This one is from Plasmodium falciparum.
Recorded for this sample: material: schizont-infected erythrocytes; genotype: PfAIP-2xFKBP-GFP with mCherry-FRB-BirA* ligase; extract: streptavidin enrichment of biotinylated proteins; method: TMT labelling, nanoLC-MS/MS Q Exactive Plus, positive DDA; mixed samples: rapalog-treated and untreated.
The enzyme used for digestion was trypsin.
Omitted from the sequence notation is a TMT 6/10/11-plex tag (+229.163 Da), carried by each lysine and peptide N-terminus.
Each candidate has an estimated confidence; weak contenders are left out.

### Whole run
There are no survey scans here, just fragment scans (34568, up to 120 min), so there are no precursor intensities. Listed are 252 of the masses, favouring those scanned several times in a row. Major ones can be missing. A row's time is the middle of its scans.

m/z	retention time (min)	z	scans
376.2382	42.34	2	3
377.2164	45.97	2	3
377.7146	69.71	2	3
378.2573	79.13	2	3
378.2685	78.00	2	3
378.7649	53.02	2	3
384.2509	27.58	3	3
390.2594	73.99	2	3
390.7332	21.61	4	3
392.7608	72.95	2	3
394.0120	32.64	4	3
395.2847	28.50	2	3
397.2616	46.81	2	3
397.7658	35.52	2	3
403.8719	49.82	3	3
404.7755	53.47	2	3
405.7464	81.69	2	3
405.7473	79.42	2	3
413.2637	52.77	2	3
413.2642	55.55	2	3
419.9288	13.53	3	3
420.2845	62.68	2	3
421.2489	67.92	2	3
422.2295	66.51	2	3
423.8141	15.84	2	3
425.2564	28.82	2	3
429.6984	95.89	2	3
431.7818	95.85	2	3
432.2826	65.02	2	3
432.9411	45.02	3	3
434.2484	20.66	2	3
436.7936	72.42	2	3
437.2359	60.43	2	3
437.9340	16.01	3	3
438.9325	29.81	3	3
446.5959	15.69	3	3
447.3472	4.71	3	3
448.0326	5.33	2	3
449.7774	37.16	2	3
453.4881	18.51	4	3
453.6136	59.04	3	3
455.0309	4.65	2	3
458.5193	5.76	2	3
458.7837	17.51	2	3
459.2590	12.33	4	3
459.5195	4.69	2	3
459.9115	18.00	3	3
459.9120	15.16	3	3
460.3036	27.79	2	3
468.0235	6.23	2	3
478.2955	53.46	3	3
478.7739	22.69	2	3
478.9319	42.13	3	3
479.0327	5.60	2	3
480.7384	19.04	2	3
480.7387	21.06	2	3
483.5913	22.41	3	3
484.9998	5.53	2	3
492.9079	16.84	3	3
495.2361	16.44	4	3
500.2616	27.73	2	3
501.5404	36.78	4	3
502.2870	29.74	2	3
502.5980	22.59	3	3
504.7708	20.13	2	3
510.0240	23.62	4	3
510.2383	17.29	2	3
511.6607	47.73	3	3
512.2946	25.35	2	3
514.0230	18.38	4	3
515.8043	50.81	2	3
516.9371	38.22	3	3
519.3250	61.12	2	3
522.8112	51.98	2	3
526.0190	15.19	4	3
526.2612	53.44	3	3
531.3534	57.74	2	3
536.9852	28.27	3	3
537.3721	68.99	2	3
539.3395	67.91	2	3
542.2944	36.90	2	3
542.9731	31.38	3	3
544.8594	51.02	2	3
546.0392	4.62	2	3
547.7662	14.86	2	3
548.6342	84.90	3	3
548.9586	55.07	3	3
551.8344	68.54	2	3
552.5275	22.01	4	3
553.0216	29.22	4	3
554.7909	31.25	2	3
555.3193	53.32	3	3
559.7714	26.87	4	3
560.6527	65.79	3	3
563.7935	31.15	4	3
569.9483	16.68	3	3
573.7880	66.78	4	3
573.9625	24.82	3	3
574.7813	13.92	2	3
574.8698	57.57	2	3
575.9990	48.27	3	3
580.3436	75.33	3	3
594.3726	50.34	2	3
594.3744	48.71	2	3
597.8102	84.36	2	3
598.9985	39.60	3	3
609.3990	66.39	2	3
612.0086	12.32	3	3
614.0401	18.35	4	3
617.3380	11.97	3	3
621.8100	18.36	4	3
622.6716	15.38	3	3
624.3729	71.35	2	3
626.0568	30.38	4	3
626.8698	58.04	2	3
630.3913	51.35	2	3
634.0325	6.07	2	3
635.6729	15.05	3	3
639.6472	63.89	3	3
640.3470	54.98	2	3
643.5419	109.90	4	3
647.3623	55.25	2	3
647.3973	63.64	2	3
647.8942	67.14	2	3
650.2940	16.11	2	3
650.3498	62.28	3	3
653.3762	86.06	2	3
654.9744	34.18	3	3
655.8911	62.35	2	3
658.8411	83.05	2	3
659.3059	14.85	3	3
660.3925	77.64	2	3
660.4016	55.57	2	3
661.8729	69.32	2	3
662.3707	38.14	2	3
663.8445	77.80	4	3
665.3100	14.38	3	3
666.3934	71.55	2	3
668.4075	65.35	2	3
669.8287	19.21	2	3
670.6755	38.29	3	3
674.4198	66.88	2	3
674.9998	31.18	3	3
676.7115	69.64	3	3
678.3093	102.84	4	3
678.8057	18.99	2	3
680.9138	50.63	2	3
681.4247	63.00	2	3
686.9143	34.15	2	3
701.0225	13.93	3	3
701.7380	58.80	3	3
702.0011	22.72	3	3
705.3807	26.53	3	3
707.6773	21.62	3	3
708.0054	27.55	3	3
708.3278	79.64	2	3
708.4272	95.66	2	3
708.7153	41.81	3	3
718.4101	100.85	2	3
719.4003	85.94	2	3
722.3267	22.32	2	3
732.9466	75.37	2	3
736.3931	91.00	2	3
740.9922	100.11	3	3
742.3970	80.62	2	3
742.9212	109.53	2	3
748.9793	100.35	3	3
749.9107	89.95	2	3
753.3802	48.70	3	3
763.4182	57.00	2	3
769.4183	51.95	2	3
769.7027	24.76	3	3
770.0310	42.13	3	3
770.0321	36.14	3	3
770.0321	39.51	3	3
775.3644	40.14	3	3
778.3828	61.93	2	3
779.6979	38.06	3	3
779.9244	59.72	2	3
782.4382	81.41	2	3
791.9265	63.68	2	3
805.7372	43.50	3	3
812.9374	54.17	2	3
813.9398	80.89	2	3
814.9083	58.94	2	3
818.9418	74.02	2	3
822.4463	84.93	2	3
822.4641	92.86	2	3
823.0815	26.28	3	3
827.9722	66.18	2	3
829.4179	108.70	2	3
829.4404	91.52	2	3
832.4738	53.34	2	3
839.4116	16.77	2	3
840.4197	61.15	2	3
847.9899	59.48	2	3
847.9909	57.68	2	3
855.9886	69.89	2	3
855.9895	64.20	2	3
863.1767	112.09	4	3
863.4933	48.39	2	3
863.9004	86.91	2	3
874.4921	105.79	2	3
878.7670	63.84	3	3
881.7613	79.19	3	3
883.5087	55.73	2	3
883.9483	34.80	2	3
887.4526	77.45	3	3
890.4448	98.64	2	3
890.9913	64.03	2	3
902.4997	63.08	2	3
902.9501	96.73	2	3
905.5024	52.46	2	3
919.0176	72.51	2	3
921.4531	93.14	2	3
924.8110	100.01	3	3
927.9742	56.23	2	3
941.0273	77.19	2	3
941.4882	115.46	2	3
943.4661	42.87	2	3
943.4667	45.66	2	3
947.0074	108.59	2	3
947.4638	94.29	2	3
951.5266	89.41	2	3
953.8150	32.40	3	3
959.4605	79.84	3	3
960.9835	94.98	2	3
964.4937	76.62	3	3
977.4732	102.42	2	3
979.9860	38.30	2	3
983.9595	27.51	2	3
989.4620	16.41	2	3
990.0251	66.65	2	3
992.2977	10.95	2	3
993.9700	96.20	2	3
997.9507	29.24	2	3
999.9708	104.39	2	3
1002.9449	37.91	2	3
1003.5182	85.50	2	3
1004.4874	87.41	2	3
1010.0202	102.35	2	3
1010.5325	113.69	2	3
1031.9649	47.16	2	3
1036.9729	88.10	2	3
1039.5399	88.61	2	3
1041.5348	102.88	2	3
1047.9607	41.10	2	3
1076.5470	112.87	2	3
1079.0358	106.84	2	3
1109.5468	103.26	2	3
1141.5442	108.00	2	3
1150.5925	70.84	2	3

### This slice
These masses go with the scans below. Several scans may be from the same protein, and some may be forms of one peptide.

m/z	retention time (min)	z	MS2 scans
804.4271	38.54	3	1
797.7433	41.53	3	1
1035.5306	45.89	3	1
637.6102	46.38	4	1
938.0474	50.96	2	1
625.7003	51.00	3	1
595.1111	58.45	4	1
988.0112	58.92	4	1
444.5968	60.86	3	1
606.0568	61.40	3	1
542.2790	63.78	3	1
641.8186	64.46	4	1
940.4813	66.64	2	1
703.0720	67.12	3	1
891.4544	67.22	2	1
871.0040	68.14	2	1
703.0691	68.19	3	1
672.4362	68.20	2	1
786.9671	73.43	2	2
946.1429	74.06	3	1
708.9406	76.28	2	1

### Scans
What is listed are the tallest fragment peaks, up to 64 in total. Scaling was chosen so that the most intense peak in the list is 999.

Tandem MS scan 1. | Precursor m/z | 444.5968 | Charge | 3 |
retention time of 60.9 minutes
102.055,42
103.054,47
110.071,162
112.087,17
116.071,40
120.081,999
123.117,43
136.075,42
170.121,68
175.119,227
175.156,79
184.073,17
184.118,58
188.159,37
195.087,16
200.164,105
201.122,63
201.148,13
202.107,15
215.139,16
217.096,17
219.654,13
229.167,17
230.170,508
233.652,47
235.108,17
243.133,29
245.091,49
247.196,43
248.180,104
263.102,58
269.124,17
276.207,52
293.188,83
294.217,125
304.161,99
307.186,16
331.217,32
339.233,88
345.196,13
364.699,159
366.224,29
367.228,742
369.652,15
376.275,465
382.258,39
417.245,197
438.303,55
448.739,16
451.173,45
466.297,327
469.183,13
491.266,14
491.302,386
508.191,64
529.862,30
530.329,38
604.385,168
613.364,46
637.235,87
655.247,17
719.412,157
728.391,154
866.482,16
Peak annotations:
| m/z | ion |
|---|---|
| 376.28 | y1 |
| 491.30 | y2 |
| 604.39 | y3 |
| 719.41 | y4 |
| 866.48 | y5 |
| 367.23 | b1 |
| 184.12 | b1++ |
| 466.30 | b2 |
| 233.65 | b2++ |
| 613.36 | b3 |
| 307.19 | b3++ |
| 728.39 | b4 |
| 364.70 | b4++ |
| 339.23 | a1 |
| 438.30 | a2 |
| 235.11 | internal FD-CO |
| 263.10 | internal FD |
| 110.07 | immonium H |
| 120.08 | immonium F |
| 230.17 | intact tag |
Interpretation: HVFDLDK 99%
From: Transcription initiation factor IIF subunit beta, putative (PF3D7_1144600, Q8IHS1)

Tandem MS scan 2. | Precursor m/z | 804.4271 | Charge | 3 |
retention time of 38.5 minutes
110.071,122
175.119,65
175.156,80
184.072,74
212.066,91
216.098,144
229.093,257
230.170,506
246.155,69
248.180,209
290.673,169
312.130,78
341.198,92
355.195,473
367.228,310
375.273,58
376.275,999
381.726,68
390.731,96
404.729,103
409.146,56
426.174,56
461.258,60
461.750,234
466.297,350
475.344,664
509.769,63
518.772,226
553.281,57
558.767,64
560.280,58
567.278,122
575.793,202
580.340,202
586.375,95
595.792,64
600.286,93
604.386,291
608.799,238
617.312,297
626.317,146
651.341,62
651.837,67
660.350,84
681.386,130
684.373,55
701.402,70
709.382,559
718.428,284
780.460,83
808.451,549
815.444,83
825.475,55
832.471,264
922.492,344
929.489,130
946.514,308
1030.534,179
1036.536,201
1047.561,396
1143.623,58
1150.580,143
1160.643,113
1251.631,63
Peak annotations:
| m/z | ion |
|---|---|
| 376.28 | y1 |
| 475.34 | y2 |
| 604.39 | y3 |
| 718.43 | y4 |
| 832.47 | y5 |
| 946.51 | y6 |
| 1047.56 | y7 |
| 1160.64 | y8 |
| 367.23 | b1 |
| 466.30 | b2 |
| 580.34 | b3 |
| 290.67 | b3++ |
| 709.38 | b4 |
| 355.20 | b4++ |
| 808.45 | b5 |
| 404.73 | b5++ |
| 922.49 | b6 |
| 461.75 | b6++ |
| 1036.54 | b7 |
| 518.77 | b7++ |
| 1150.58 | b8 |
| 575.79 | b8++ |
| 1251.63 | b9 |
| 626.32 | b9++ |
| 586.38 | y3-H2O |
| 701.40 | y4-NH3 |
| 815.44 | y5-NH3 |
| 929.49 | y6-NH3 |
| 1030.53 | y7-NH3 |
| 1143.62 | y8-NH3 |
| 509.77 | b7-H2O++ |
| 567.28 | b8-NH3++ |
| 617.31 | b9-H2O++ |
| 681.39 | a4 |
| 780.46 | a5 |
| 216.10 | internal NT |
| 229.09 | internal NN |
| 110.07 | immonium H |
| 230.17 | intact tag |
Interpretation: HVNEVNNNTLTNNNEVK 99%
From: protein-serine/threonine phosphatase (PF3D7_1012700, Q8IJR8)

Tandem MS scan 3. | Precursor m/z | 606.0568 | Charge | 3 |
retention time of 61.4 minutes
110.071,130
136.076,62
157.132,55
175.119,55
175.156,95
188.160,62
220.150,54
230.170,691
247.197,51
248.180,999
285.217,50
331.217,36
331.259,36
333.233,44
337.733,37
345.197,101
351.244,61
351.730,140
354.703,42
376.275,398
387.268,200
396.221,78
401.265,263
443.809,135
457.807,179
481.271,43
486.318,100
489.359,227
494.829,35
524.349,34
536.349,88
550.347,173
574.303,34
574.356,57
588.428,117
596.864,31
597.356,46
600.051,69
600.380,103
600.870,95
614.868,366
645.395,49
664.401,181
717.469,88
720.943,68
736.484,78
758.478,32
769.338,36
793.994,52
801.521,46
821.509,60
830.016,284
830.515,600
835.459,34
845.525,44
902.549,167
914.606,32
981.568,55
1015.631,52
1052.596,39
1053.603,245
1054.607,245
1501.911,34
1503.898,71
Peak annotations:
| m/z | ion |
|---|---|
| 376.28 | y1 |
| 489.36 | y2 |
| 588.43 | y3 |
| 717.47 | y4 |
| 845.53 | y5 |
| 902.55 | y6 |
| 1015.63 | y7 |
| 736.48 | y9++ |
| 345.20 | b1 |
| 351.73 | b2++ |
| 801.52 | b3 |
| 401.27 | b3++ |
| 914.61 | b4 |
| 457.81 | b4++ |
| 486.32 | b5++ |
| 550.35 | b6++ |
| 614.87 | b7++ |
| 664.40 | b8++ |
| 720.94 | b9++ |
| 600.05 | p-H2O+++ |
| 600.38 | p-NH3+++ |
| 230.17 | intact tag |
Interpretation: DKVIGQEVIK 99%
From: Mature parasite-infected erythrocyte surface antigen (PF3D7_0500800, Q8I492)

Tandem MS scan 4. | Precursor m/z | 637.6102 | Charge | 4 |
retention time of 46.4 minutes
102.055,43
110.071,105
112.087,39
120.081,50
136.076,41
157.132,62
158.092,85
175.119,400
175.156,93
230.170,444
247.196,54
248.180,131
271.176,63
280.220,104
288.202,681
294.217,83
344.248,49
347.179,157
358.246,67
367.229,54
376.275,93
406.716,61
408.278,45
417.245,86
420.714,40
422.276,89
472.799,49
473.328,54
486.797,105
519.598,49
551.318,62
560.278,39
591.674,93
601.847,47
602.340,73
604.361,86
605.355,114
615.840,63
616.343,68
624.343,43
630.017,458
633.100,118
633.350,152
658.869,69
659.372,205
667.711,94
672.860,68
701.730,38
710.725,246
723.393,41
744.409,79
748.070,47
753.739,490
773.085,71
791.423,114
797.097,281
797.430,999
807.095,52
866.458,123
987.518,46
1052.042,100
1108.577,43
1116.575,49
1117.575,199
Peak annotations:
| m/z | ion |
|---|---|
| 175.12 | y1 |
| 288.20 | y2 |
| 417.25 | y3 |
| 659.37 | y5 |
| 601.85 | y8++ |
| 658.87 | y9++ |
| 723.39 | y10++ |
| 294.22 | b1++ |
| 358.25 | b2++ |
| 422.28 | b3++ |
| 486.80 | b4++ |
| 551.32 | b5++ |
| 615.84 | b6++ |
| 672.86 | b7++ |
| 591.67 | b9+++ |
| 630.02 | b10+++ |
| 667.71 | b11+++ |
| 710.73 | b12+++ |
| 753.74 | b13+++ |
| 158.09 | y1-NH3 |
| 271.18 | y2-NH3 |
| 633.10 | p-NH3++++ |
| 102.06 | immonium E |
| 112.09 | immonium R-NH3 |
| 230.17 | intact tag |
| 616.34 | b6++ isotope |
| 633.35 | p-NH3++++ isotope |
Interpretation: KQQEEENAKDIEEIR as its M+1 isotope 99%
From: Mature parasite-infected erythrocyte surface antigen (PF3D7_0500800, Q8I492)

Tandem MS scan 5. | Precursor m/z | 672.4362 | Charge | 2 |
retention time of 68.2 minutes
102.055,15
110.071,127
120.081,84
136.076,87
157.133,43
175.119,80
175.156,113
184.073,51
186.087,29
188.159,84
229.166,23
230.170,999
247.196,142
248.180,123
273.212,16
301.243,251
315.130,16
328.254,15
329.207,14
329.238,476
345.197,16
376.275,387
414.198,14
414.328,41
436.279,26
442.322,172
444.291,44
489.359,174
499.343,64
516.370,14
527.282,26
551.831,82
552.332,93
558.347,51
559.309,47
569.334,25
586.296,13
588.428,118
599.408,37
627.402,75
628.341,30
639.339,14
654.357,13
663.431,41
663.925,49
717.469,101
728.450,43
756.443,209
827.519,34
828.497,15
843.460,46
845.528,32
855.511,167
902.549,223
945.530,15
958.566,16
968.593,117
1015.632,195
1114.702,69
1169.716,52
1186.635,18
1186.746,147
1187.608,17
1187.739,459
Against scan 3, this peptide measures about 472.29 Da lighter. The peaks in common include scan 3's y1, y2, y3, y4, y5, y6 and y7. Moved by the same mass: that scan's b3 to 329.24 (b1 here), b4 to 442.32 (b2 here).
Peak annotations:
| m/z | ion |
|---|---|
| 376.28 | y1 |
| 489.36 | y2 |
| 588.43 | y3 |
| 717.47 | y4 |
| 845.53 | y5 |
| 902.55 | y6 |
| 1015.63 | y7 |
| 329.24 | b1 |
| 442.32 | b2 |
| 499.34 | b3 |
| 627.40 | b4 |
| 756.44 | b5 |
| 855.51 | b6 |
| 968.59 | b7 |
| 827.52 | y5-H2O |
| 828.50 | y5-NH3 |
| 301.24 | a1 |
| 414.33 | a2 |
| 599.41 | a4 |
| 728.45 | a5 |
| 663.43 | p-H2O++ |
| 663.93 | p-NH3++ |
| 186.09 | internal GQ |
| 315.13 | internal GQE |
| 414.20 | internal GQEV |
| 102.06 | immonium E |
| 230.17 | intact tag |
Interpretation: VIGQEVIK 99%
From: Mature parasite-infected erythrocyte surface antigen (PF3D7_0500800, Q8I492)

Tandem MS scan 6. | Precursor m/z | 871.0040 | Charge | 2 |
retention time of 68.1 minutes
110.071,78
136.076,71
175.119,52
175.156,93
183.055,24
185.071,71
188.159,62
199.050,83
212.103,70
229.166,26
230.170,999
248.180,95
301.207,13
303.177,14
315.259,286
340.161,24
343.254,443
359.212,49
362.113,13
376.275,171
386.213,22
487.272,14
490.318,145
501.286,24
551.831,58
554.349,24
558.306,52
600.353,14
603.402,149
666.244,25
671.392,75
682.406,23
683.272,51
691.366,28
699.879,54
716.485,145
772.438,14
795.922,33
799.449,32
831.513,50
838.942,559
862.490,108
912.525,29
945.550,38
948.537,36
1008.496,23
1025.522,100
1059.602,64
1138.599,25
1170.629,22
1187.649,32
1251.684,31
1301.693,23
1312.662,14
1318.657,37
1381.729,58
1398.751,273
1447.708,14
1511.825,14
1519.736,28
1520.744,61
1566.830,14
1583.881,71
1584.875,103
Peak annotations:
| m/z | ion |
|---|---|
| 376.28 | y1 |
| 490.32 | y2 |
| 603.40 | y3 |
| 716.49 | y4 |
| 831.51 | y5 |
| 945.55 | y6 |
| 1059.60 | y7 |
| 1187.65 | y8 |
| 1301.69 | y9 |
| 1398.75 | y10 |
| 699.88 | y10++ |
| 343.25 | b1 |
| 554.35 | b3 |
| 682.41 | b4 |
| 1025.52 | b7 |
| 1138.60 | b8 |
| 1251.68 | b9 |
| 1170.63 | y8-NH3 |
| 1381.73 | y10-NH3 |
| 691.37 | y10-NH3++ |
| 1008.50 | b7-NH3 |
| 315.26 | a1 |
| 862.49 | p-NH3++ |
| 212.10 | internal PN |
| 340.16 | internal PNQ |
| 683.27 | internal PNQNND |
| 230.17 | intact tag |
Interpretation: LPNQNNDILNK 99%
From: Signal recognition particle 19 (SRP19, F2X1X7)

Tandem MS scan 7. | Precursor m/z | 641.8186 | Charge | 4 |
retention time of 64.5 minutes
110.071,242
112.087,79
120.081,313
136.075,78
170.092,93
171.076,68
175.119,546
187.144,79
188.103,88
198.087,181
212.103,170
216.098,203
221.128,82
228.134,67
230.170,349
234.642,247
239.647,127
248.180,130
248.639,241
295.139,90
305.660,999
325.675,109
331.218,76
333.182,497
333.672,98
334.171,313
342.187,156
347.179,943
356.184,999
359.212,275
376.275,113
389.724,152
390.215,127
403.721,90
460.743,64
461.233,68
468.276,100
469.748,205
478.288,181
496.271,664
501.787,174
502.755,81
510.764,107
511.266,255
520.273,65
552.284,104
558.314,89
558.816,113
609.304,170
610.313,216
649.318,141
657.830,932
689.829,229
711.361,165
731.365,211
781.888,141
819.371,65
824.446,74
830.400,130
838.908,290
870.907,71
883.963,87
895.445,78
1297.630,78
Peak annotations:
| m/z | ion |
|---|---|
| 175.12 | y1 |
| 331.22 | y2 |
| 478.29 | y3 |
| 239.65 | y3++ |
| 510.76 | y8++ |
| 689.83 | y11++ |
| 870.91 | y14++ |
| 359.21 | b1 |
| 496.27 | b2 |
| 248.64 | b2++ |
| 610.31 | b3 |
| 305.66 | b3++ |
| 711.36 | b4 |
| 356.18 | b4++ |
| 824.45 | b5 |
| 469.75 | b6++ |
| 520.27 | b7++ |
| 819.37 | y6-NH3 |
| 657.83 | y11-CH4SO++ |
| 838.91 | y14-CH4SO++ |
| 347.18 | b4-H2O++ |
| 403.72 | b5-H2O++ |
| 460.74 | b6-H2O++ |
| 461.23 | b6-NH3++ |
| 511.27 | b7-H2O++ |
| 468.28 | a2 |
| 188.10 | internal NT-CO |
| 198.09 | internal NT-H2O |
| 212.10 | internal PN |
| 216.10 | internal NT |
| 228.13 | internal LN |
| 110.07 | immonium H |
| 112.09 | immonium R-NH3 |
| 120.08 | immonium F |
| 230.17 | intact tag |
Interpretation: EHNTLNTFPNM(ox)ALNEDFRR 99%
From: Mature parasite-infected erythrocyte surface antigen (PF3D7_0500800, Q8I492)

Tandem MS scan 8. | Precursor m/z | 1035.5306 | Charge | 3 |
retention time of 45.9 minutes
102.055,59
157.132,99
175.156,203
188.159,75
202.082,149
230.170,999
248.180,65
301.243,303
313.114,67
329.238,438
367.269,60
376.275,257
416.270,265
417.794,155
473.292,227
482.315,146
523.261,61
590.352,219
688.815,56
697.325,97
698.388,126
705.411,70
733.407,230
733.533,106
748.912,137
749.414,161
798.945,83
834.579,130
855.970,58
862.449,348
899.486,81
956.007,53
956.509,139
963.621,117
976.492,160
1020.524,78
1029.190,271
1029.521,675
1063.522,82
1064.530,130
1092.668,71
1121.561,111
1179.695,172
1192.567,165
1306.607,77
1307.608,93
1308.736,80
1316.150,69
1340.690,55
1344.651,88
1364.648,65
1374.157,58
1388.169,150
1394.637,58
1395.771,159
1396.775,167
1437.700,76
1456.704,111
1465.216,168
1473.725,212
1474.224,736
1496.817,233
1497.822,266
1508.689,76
Peak annotations:
| m/z | ion |
|---|---|
| 376.28 | y1 |
| 733.53 | y2 |
| 367.27 | y2++ |
| 834.58 | y3 |
| 417.79 | y3++ |
| 963.62 | y4 |
| 482.32 | y4++ |
| 1092.67 | y5 |
| 1179.70 | y6 |
| 590.35 | y6++ |
| 1308.74 | y7 |
| 1395.77 | y8 |
| 698.39 | y8++ |
| 1496.82 | y9 |
| 748.91 | y9++ |
| 1064.53 | y15++ |
| 1121.56 | y16++ |
| 1344.65 | y20++ |
| 1388.17 | y21++ |
| 329.24 | b1 |
| 416.27 | b2 |
| 473.29 | b3 |
| 733.41 | b5 |
| 862.45 | b6 |
| 976.49 | b7 |
| 1063.52 | b8 |
| 1192.57 | b9 |
| 1306.61 | b10 |
| 1364.65 | b21++ |
| 301.24 | a1 |
| 705.41 | a5 |
| 1029.19 | p-H2O+++ |
| 1029.52 | p-NH3+++ |
| 202.08 | internal NS |
| 102.06 | immonium E |
| 230.17 | intact tag |
| 749.41 | y9++ isotope |
| 1307.61 | b10 isotope |
| 1396.78 | y8 isotope |
| 1497.82 | y9 isotope |
Interpretation: VSGPYENSENSN(deam)VTSESEETKK as its M+1 isotope 50%; else VSGPYENSENSNVTSESEETKK as its M+2 isotope 35%
From: Mature parasite-infected erythrocyte surface antigen (PF3D7_0500800, Q8I492)

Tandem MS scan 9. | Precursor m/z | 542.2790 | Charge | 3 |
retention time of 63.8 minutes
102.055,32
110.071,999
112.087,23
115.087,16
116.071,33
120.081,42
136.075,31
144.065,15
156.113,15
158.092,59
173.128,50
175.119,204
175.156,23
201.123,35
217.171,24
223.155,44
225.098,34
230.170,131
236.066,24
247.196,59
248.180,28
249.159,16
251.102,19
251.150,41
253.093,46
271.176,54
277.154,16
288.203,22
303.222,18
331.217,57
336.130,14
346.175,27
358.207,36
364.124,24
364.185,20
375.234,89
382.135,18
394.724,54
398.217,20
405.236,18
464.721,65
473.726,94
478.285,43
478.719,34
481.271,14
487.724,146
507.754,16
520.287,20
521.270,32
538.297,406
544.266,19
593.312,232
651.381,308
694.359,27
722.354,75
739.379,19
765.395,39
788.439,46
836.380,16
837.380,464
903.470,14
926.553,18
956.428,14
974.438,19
Peak annotations:
| m/z | ion |
|---|---|
| 175.12 | y1 |
| 288.20 | y2 |
| 375.23 | y3 |
| 538.30 | y4 |
| 651.38 | y5 |
| 788.44 | y6 |
| 394.72 | y6++ |
| 903.47 | y7 |
| 331.22 | b1 |
| 478.29 | b2 |
| 593.31 | b3 |
| 722.35 | b4 |
| 837.38 | b5 |
| 974.44 | b6 |
| 487.72 | b6++ |
| 544.27 | b7++ |
| 158.09 | y1-NH3 |
| 271.18 | y2-NH3 |
| 358.21 | y3-NH3 |
| 520.29 | y4-H2O |
| 521.27 | y4-NH3 |
| 507.75 | y8-H2O++ |
| 956.43 | b6-H2O |
| 478.72 | b6-H2O++ |
| 303.22 | a1 |
| 694.36 | a4 |
| 173.13 | internal SI-CO |
| 201.12 | internal SI |
| 223.16 | internal HL-CO |
| 225.10 | internal DH-CO |
| 249.16 | internal LY-CO |
| 251.10 | internal YS |
| 251.15 | internal HL |
| 253.09 | internal DH |
| 277.15 | internal LY |
| 346.18 | internal LYS-H2O |
| 364.12 | internal EDH-H2O |
| 364.19 | internal LYS |
| 382.14 | internal EDH |
| 102.06 | immonium E |
| 110.07 | immonium H |
| 112.09 | immonium R-NH3 |
| 120.08 | immonium F |
| 136.08 | immonium Y |
| 230.17 | intact tag |
Interpretation: TFDEDHLYSIR 99%
From: Mature parasite-infected erythrocyte surface antigen (PF3D7_0500800, Q8I492)

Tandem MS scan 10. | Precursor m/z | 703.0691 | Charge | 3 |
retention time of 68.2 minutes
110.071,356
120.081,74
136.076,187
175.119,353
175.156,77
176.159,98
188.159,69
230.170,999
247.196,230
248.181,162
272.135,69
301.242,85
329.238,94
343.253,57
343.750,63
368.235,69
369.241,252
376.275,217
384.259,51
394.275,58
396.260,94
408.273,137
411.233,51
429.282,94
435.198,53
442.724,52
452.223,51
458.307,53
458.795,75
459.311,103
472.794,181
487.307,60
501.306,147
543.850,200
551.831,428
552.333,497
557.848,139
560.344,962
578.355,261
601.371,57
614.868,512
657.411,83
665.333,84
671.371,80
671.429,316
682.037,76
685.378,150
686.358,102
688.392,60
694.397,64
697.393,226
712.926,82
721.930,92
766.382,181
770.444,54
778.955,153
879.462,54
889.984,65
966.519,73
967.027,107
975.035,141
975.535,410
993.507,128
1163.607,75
Peak annotations:
| m/z | ion |
|---|---|
| 175.12 | y1 |
| 452.22 | y3 |
| 665.33 | y5 |
| 766.38 | y6 |
| 879.46 | y7 |
| 993.51 | y8 |
| 1163.61 | y10 |
| 889.98 | y13++ |
| 329.24 | b1 |
| 343.75 | b2++ |
| 408.27 | b3++ |
| 472.79 | b4++ |
| 501.31 | b5++ |
| 557.85 | b6++ |
| 614.87 | b7++ |
| 721.93 | b9++ |
| 778.96 | b10++ |
| 272.14 | y2-NH3 |
| 435.20 | y3-NH3 |
| 712.93 | b9-H2O++ |
| 770.44 | b10-NH3++ |
| 301.24 | a1 |
| 697.39 | p-NH3+++ |
| 136.08 | immonium Y |
| 230.17 | intact tag |
Interpretation: VKEQ(deam)GLNITNVYNR 99%
From: Signal recognition particle 19 (SRP19, F2X1X7)

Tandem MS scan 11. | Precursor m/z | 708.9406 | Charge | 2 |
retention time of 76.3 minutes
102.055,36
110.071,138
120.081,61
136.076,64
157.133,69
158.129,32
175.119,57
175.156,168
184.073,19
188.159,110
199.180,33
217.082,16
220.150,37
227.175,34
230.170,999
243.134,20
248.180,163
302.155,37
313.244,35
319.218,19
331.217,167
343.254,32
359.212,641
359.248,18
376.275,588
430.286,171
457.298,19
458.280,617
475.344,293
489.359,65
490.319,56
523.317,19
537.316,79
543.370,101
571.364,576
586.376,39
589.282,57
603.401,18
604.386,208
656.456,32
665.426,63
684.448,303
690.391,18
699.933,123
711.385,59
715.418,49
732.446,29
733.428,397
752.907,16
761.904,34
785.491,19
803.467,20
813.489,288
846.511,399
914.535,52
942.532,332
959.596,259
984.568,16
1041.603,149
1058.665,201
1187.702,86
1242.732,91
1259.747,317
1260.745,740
Peak annotations:
| m/z | ion |
|---|---|
| 376.28 | y1 |
| 475.34 | y2 |
| 604.39 | y3 |
| 733.43 | y4 |
| 846.51 | y5 |
| 959.60 | y6 |
| 1058.67 | y7 |
| 359.21 | b1 |
| 458.28 | b2 |
| 571.36 | b3 |
| 684.45 | b4 |
| 813.49 | b5 |
| 942.53 | b6 |
| 1041.60 | b7 |
| 359.25 | y1-NH3 |
| 586.38 | y3-H2O |
| 715.42 | y4-H2O |
| 331.22 | a1 |
| 430.29 | a2 |
| 543.37 | a3 |
| 656.46 | a4 |
| 785.49 | a5 |
| 914.54 | a6 |
| 699.93 | p-H2O++ |
| 199.18 | internal II-CO |
| 227.18 | internal II |
| 243.13 | internal IE |
| 102.06 | immonium E |
| 230.17 | intact tag |
Interpretation: EVIIEEVK 99%
From: Mature parasite-infected erythrocyte surface antigen (PF3D7_0500800, Q8I492)

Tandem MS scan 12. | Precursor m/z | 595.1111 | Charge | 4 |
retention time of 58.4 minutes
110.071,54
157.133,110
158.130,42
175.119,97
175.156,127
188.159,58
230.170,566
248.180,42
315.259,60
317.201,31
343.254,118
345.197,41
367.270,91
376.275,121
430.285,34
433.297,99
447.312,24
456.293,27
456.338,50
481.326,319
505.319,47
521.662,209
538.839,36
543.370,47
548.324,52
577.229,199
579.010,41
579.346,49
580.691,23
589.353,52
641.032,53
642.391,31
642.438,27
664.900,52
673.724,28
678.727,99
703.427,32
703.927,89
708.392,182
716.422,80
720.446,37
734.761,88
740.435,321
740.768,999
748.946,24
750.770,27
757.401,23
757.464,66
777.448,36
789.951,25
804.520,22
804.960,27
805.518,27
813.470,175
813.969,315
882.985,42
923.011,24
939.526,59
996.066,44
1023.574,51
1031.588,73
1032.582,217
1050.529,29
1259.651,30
Peak annotations:
| m/z | ion |
|---|---|
| 376.28 | y1 |
| 505.32 | y2 |
| 481.33 | y4++ |
| 538.84 | y5++ |
| 521.66 | y7+++ |
| 579.01 | y9+++ |
| 641.03 | y11+++ |
| 678.73 | y12+++ |
| 343.25 | b1 |
| 456.34 | b2 |
| 708.39 | b9++ |
| 315.26 | a1 |
| 230.17 | intact tag |
| 579.35 | y9+++ isotope |
Interpretation: LLGEGDKEDVKEK as its M+1 isotope 99%
From: Mature parasite-infected erythrocyte surface antigen (PF3D7_0500800, Q8I492)

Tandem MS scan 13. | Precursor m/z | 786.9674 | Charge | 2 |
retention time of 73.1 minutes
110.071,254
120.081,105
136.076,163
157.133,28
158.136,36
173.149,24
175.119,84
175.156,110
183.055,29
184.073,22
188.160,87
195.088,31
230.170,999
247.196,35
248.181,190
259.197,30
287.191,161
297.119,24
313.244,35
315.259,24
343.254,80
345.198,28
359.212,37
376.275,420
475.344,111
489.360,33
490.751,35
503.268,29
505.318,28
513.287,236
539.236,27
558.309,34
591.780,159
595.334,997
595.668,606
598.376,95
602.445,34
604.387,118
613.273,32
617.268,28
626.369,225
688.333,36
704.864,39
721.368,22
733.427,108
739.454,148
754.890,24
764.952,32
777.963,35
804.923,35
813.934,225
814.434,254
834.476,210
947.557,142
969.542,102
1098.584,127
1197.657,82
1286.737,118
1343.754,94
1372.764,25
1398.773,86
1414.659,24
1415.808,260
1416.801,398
Peak annotations:
| m/z | ion |
|---|---|
| 376.28 | y1 |
| 475.34 | y2 |
| 604.39 | y3 |
| 733.43 | y4 |
| 834.48 | y5 |
| 947.56 | y6 |
| 1286.74 | y9 |
| 287.19 | b1 |
| 513.29 | b3 |
| 626.37 | b4 |
| 739.45 | b5 |
| 969.54 | b7 |
| 1098.58 | b8 |
| 1197.66 | b9 |
| 259.20 | a1 |
| 598.38 | a4 |
| 777.96 | p-H2O++ |
| 230.17 | intact tag |
Interpretation: GPEIITEEVK 99%
From: Mature parasite-infected erythrocyte surface antigen (PF3D7_0500800, Q8I492)

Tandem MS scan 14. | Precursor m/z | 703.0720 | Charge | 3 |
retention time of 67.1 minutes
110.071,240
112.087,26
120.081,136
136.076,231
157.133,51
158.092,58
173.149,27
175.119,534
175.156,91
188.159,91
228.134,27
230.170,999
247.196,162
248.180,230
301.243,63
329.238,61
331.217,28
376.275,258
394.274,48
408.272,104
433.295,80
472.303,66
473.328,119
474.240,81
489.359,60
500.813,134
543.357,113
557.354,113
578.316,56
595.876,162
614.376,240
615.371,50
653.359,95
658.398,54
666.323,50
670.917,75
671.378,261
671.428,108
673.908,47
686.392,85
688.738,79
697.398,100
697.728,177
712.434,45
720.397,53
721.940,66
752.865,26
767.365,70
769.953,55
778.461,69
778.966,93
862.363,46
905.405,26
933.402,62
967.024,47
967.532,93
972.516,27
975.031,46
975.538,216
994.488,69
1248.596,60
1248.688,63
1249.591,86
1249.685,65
The same precursor as scan 10. A modification may sit on another residue here, which would move the fragments between the two sites. Recurring here: that scan's b1, b3++ and y1.
Peak annotations:
| m/z | ion |
|---|---|
| 175.12 | y1 |
| 666.32 | y5 |
| 767.37 | y6 |
| 994.49 | y8 |
| 329.24 | b1 |
| 408.27 | b3++ |
| 472.30 | b4++ |
| 500.81 | b5++ |
| 557.35 | b6++ |
| 614.38 | b7++ |
| 670.92 | b8++ |
| 778.46 | b10++ |
| 158.09 | y1-NH3 |
| 712.43 | b9-H2O++ |
| 769.95 | b10-NH3++ |
| 301.24 | a1 |
| 697.40 | p-NH3+++ |
| 112.09 | immonium R-NH3 |
| 136.08 | immonium Y |
| 230.17 | intact tag |
| 697.73 | p-NH3+++ isotope |
| 778.97 | b10++ isotope |
Interpretation: VKEQGLNITNVYN(deam)R 98%
From: Signal recognition particle 19 (SRP19, F2X1X7)

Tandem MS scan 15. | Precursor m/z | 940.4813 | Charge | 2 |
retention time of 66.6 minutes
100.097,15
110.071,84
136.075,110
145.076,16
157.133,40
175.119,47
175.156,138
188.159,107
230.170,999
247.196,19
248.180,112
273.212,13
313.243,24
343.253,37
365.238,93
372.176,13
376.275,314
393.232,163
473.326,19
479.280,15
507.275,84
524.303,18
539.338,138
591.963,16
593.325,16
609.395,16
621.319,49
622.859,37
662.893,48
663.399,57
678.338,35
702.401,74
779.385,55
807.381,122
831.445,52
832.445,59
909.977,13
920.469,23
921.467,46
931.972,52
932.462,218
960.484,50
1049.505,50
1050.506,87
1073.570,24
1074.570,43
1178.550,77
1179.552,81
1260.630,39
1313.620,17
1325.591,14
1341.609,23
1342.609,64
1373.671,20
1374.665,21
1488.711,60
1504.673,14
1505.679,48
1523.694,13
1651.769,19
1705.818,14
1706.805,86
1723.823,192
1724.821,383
Peak annotations:
| m/z | ion |
|---|---|
| 376.28 | y1 |
| 539.34 | y2 |
| 702.40 | y3 |
| 831.45 | y4 |
| 960.48 | y5 |
| 1073.57 | y6 |
| 1373.67 | y9 |
| 393.23 | b1 |
| 507.28 | b2 |
| 621.32 | b3 |
| 678.34 | b4 |
| 807.38 | b5 |
| 920.47 | b6 |
| 1049.51 | b7 |
| 1178.55 | b8 |
| 1341.61 | b9 |
| 1504.67 | b10 |
| 365.24 | a1 |
| 479.28 | a2 |
| 593.33 | a3 |
| 779.39 | a5 |
| 1313.62 | a9 |
| 372.18 | internal ELE |
| 136.08 | immonium Y |
| 230.17 | intact tag |
| 1179.55 | b8 isotope |
| 1374.67 | y9 isotope |
Interpretation: YNNGELEEYYK 99%
From: Mature parasite-infected erythrocyte surface antigen (PF3D7_0500800, Q8I492)

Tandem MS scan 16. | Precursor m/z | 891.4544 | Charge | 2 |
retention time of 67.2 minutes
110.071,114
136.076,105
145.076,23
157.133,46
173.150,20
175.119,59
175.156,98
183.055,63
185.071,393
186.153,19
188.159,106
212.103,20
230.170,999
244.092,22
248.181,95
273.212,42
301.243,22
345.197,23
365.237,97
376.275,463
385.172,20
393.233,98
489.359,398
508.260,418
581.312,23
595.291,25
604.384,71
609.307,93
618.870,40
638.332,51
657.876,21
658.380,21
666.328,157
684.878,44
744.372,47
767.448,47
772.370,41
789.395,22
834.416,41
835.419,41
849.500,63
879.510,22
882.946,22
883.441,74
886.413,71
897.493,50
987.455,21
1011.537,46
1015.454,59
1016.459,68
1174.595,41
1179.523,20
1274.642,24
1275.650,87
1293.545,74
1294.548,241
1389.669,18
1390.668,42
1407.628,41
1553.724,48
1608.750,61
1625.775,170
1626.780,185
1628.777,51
Peak annotations:
| m/z | ion |
|---|---|
| 376.28 | y1 |
| 489.36 | y2 |
| 604.38 | y3 |
| 767.45 | y4 |
| 1274.64 | y8 |
| 1389.67 | y9 |
| 393.23 | b1 |
| 508.26 | b2 |
| 609.31 | b3 |
| 772.37 | b4 |
| 886.41 | b5 |
| 1015.45 | b6 |
| 1293.55 | b8 |
| 365.24 | a1 |
| 581.31 | a3 |
| 744.37 | a4 |
| 987.46 | a6 |
| 882.95 | p-NH3++ |
| 136.08 | immonium Y |
| 230.17 | intact tag |
| 1016.46 | b6 isotope |
Interpretation: YDTYNEYDLK 99%
From: Uncharacterized protein (PF3D7_0411800, Q9U0H2)

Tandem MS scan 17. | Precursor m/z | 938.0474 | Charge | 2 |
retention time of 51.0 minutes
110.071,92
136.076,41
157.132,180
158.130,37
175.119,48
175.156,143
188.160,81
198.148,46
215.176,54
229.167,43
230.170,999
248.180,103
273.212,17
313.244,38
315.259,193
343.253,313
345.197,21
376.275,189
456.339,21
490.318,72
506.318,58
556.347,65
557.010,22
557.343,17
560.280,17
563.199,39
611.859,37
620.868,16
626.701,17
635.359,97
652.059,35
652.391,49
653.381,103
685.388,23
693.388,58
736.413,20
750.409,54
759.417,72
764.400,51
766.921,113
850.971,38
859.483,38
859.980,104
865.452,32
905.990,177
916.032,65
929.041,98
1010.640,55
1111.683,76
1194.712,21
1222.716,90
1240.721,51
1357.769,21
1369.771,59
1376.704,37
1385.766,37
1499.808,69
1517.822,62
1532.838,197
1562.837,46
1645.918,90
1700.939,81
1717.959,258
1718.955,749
Peak annotations:
| m/z | ion |
|---|---|
| 376.28 | y1 |
| 490.32 | y2 |
| 653.38 | y3 |
| 1010.64 | y4 |
| 1111.68 | y5 |
| 556.35 | y5++ |
| 1240.72 | y6 |
| 620.87 | y6++ |
| 1369.77 | y7 |
| 685.39 | y7++ |
| 1532.84 | y8 |
| 766.92 | y8++ |
| 343.25 | b1 |
| 506.32 | b2 |
| 635.36 | b3 |
| 764.40 | b4 |
| 865.45 | b5 |
| 1222.72 | b6 |
| 611.86 | b6++ |
| 1385.77 | b7 |
| 693.39 | b7++ |
| 1499.81 | b8 |
| 750.41 | b8++ |
| 315.26 | a1 |
| 1194.71 | a6 |
| 1357.77 | a7 |
| 929.04 | p-H2O++ |
| 736.41 | internal TKYN |
| 136.08 | immonium Y |
| 230.17 | intact tag |
Interpretation: IYEETKYNK 99%
From: Mature parasite-infected erythrocyte surface antigen (PF3D7_0500800, Q8I492)

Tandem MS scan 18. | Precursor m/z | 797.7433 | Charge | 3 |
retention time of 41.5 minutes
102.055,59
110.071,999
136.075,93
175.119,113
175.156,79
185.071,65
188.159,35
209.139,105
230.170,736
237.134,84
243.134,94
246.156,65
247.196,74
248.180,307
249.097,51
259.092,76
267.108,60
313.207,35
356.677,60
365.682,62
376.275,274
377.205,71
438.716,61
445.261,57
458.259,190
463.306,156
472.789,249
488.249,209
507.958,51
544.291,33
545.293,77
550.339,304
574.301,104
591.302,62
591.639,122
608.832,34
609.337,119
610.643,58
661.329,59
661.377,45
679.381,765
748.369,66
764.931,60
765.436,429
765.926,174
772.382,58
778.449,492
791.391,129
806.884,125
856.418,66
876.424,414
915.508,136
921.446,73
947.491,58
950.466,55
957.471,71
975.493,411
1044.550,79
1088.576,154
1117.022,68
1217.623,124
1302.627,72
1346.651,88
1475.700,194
Peak annotations:
| m/z | ion |
|---|---|
| 376.28 | y1 |
| 463.31 | y2 |
| 550.34 | y3 |
| 679.38 | y4 |
| 778.45 | y5 |
| 915.51 | y6 |
| 458.26 | y6++ |
| 1044.55 | y7 |
| 1302.63 | y9 |
| 445.26 | b2 |
| 574.30 | b3 |
| 661.33 | b4 |
| 748.37 | b5 |
| 876.42 | b6 |
| 975.49 | b7 |
| 1088.58 | b8 |
| 1217.62 | b9 |
| 1346.65 | b10 |
| 1475.70 | b11 |
| 806.88 | b12++ |
| 856.42 | b13++ |
| 947.49 | a7 |
| 209.14 | internal HV-CO |
| 237.13 | internal HV |
| 243.13 | internal IE |
| 249.10 | internal EH-H2O |
| 259.09 | internal EE |
| 267.11 | internal EH |
| 102.06 | immonium E |
| 110.07 | immonium H |
| 230.17 | intact tag |
Interpretation: SQESSQVIEEEHVESSK as its M+1 isotope 99%
From: protein-serine/threonine phosphatase (PF3D7_1012700, Q8IJR8)

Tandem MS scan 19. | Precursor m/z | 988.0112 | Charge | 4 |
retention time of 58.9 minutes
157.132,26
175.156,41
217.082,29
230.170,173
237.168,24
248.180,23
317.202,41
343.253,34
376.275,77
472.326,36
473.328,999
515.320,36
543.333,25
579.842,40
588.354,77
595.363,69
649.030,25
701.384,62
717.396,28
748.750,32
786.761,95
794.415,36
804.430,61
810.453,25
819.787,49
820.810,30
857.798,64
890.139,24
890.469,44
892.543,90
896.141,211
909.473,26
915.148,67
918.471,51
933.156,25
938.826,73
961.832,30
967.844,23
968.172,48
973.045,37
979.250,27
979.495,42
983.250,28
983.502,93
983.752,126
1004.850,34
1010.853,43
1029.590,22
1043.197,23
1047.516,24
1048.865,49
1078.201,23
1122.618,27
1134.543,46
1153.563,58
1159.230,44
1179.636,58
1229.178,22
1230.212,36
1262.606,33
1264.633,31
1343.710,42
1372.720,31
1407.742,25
Peak annotations:
| m/z | ion |
|---|---|
| 376.28 | y1 |
| 473.33 | y2 |
| 237.17 | y2++ |
| 588.35 | y3 |
| 717.40 | y4 |
| 804.43 | y5 |
| 918.47 | y6 |
| 1047.52 | y7 |
| 1134.54 | y8 |
| 1262.61 | y10 |
| 343.25 | b1 |
| 543.33 | b3 |
| 515.32 | b5++ |
| 579.84 | b6++ |
| 701.38 | b8++ |
| 794.42 | b10++ |
| 973.05 | b11++ |
| 649.03 | b11+++ |
| 1029.59 | b12++ |
| 1122.62 | b14++ |
| 748.75 | b14+++ |
| 1179.64 | b15++ |
| 786.76 | b15+++ |
| 1229.18 | b16++ |
| 819.79 | b16+++ |
| 857.80 | b17+++ |
| 1343.71 | b18++ |
| 896.14 | b18+++ |
| 915.15 | b19+++ |
| 1407.74 | b20++ |
| 938.83 | b20+++ |
| 967.84 | b21+++ |
| 1010.85 | b22+++ |
| 1048.87 | b23+++ |
| 1159.23 | b26+++ |
| 983.25 | p-H2O++++ |
| 983.50 | p-NH3++++ |
| 217.08 | internal SE |
| 230.17 | intact tag |
| 968.17 | b21+++ isotope |
| 983.75 | p-NH3++++ isotope |
Interpretation: LAEKEENEGEKLGENVNDGASENSEDPK as its M+1 isotope 98%
From: Mature parasite-infected erythrocyte surface antigen (PF3D7_0500800, Q8I492)

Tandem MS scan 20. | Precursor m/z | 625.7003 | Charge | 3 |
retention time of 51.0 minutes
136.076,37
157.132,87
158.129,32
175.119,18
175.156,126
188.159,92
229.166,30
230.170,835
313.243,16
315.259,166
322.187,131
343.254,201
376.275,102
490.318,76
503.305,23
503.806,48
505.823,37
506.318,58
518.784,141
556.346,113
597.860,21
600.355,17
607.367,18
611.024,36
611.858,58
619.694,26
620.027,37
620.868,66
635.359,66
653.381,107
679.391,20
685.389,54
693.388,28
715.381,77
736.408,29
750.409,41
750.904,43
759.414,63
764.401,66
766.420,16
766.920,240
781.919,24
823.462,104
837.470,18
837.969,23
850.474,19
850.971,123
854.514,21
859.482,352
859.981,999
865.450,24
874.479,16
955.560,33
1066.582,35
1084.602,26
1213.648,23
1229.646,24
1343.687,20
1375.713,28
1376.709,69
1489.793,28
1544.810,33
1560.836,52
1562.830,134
Same neutral mass as scan 17, at another charge and at about the same time. Shared peaks include scan 17's b8++, y1, y2, y3, y5++, y6++, y7++ and y8++.
Peak annotations:
| m/z | ion |
|---|---|
| 376.28 | y1 |
| 490.32 | y2 |
| 653.38 | y3 |
| 505.82 | y4++ |
| 556.35 | y5++ |
| 620.87 | y6++ |
| 685.39 | y7++ |
| 766.92 | y8++ |
| 343.25 | b1 |
| 506.32 | b2 |
| 635.36 | b3 |
| 764.40 | b4 |
| 865.45 | b5 |
| 611.86 | b6++ |
| 693.39 | b7++ |
| 750.41 | b8++ |
| 315.26 | a1 |
| 607.37 | a3 |
| 736.41 | a4 |
| 619.69 | p-H2O+++ |
| 620.03 | p-NH3+++ |
| 136.08 | immonium Y |
| 230.17 | intact tag |
| 750.90 | b8++ isotope |
Interpretation: IYEETKYNK 99%
From: Mature parasite-infected erythrocyte surface antigen (PF3D7_0500800, Q8I492)

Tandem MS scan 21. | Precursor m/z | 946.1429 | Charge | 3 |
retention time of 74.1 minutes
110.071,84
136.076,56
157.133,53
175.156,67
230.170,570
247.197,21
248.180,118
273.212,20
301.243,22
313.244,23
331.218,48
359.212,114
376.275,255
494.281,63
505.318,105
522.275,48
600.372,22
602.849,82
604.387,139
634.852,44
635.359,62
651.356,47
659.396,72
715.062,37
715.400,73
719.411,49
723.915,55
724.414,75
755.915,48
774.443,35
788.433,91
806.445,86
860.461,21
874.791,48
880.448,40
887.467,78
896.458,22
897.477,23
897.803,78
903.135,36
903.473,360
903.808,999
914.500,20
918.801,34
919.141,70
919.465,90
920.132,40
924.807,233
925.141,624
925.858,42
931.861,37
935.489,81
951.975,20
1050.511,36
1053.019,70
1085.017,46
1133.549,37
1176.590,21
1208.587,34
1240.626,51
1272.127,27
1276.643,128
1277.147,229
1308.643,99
Peak annotations:
| m/z | ion |
|---|---|
| 376.28 | y1 |
| 505.32 | y2 |
| 604.39 | y3 |
| 719.41 | y4 |
| 806.45 | y5 |
| 935.49 | y6 |
| 1050.51 | y7 |
| 359.21 | b1 |
| 522.28 | b2 |
| 635.36 | b3 |
| 634.85 | b6++ |
| 755.92 | b8++ |
| 788.43 | y5-H2O |
| 1133.55 | y8-CH4SO |
| 331.22 | a1 |
| 494.28 | a2 |
| 924.81 | p-CH4SO+++ |
| 136.08 | immonium Y |
| 230.17 | intact tag |
| 925.14 | p-CH4SO+++ isotope |
Interpretation: EYLM(ox)KELEEM(ox)DESDVEK 99%
From: Mature parasite-infected erythrocyte surface antigen (PF3D7_0500800, Q8I492)

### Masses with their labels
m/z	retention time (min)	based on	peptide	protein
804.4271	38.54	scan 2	HVNEVNNNTLTNNNEVK	protein-serine/threonine phosphatase (Q8IJR8)
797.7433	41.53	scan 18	SQESSQVIEEEHVESSK as its M+1 isotope	protein-serine/threonine phosphatase (Q8IJR8)
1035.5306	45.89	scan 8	VSGPYENSENSN(deam)VTSESEETKK as its M+1 isotope (uncertain)	Mature parasite-infected erythrocyte surface antigen (Q8I492)
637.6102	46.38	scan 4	KQQEEENAKDIEEIR as its M+1 isotope	Mature parasite-infected erythrocyte surface antigen (Q8I492)
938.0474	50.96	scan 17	IYEETKYNK	Mature parasite-infected erythrocyte surface antigen (Q8I492)
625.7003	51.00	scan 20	IYEETKYNK	Mature parasite-infected erythrocyte surface antigen (Q8I492)
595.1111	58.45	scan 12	LLGEGDKEDVKEK as its M+1 isotope	Mature parasite-infected erythrocyte surface antigen (Q8I492)
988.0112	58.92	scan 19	LAEKEENEGEKLGENVNDGASENSEDPK as its M+1 isotope	Mature parasite-infected erythrocyte surface antigen (Q8I492)
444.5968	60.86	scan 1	HVFDLDK	Transcription initiation factor IIF subunit beta, putative (Q8IHS1)
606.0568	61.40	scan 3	DKVIGQEVIK	Mature parasite-infected erythrocyte surface antigen (Q8I492)
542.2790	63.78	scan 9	TFDEDHLYSIR	Mature parasite-infected erythrocyte surface antigen (Q8I492)
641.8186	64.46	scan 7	EHNTLNTFPNM(ox)ALNEDFRR	Mature parasite-infected erythrocyte surface antigen (Q8I492)
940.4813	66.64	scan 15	YNNGELEEYYK	Mature parasite-infected erythrocyte surface antigen (Q8I492)
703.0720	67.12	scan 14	VKEQGLNITNVYN(deam)R	SRP19
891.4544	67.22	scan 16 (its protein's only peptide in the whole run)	YDTYNEYDLK	Uncharacterized protein (Q9U0H2) (rests on one peptide)
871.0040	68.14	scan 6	LPNQNNDILNK	SRP19
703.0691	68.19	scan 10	VKEQ(deam)GLNITNVYNR	SRP19
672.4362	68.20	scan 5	VIGQEVIK	Mature parasite-infected erythrocyte surface antigen (Q8I492)
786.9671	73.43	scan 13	GPEIITEEVK	Mature parasite-infected erythrocyte surface antigen (Q8I492)
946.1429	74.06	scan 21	EYLM(ox)KELEEM(ox)DESDVEK	Mature parasite-infected erythrocyte surface antigen (Q8I492)
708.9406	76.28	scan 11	EVIIEEVK	Mature parasite-infected erythrocyte surface antigen (Q8I492)

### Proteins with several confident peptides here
- Scans 2 and 18: 2 peptides of protein-serine/threonine phosphatase (PF3D7_1012700, Q8IJR8). These scans cover residues 1069-1085 and 1239-1255 of its 1438 residues.
- Scans 3, 4, 5, 7, 8, 9, 11, 12, 13, 15, 17, 19, 20 and 21: 13 peptides of Mature parasite-infected erythrocyte surface antigen (PF3D7_0500800, Q8I492). These scans cover residues 92-102, 146-160, 165-181, 308-316, 341-390, 484-496, 620-629, 771-778, 831-840, 1290-1300 and 1318-1336 of its 1434 residues.
- Scans 6, 10 and 14: 2 peptides of Signal recognition particle 19 (SRP19, F2X1X7). These scans cover residues 2-15 and 102-112 of its 152 residues.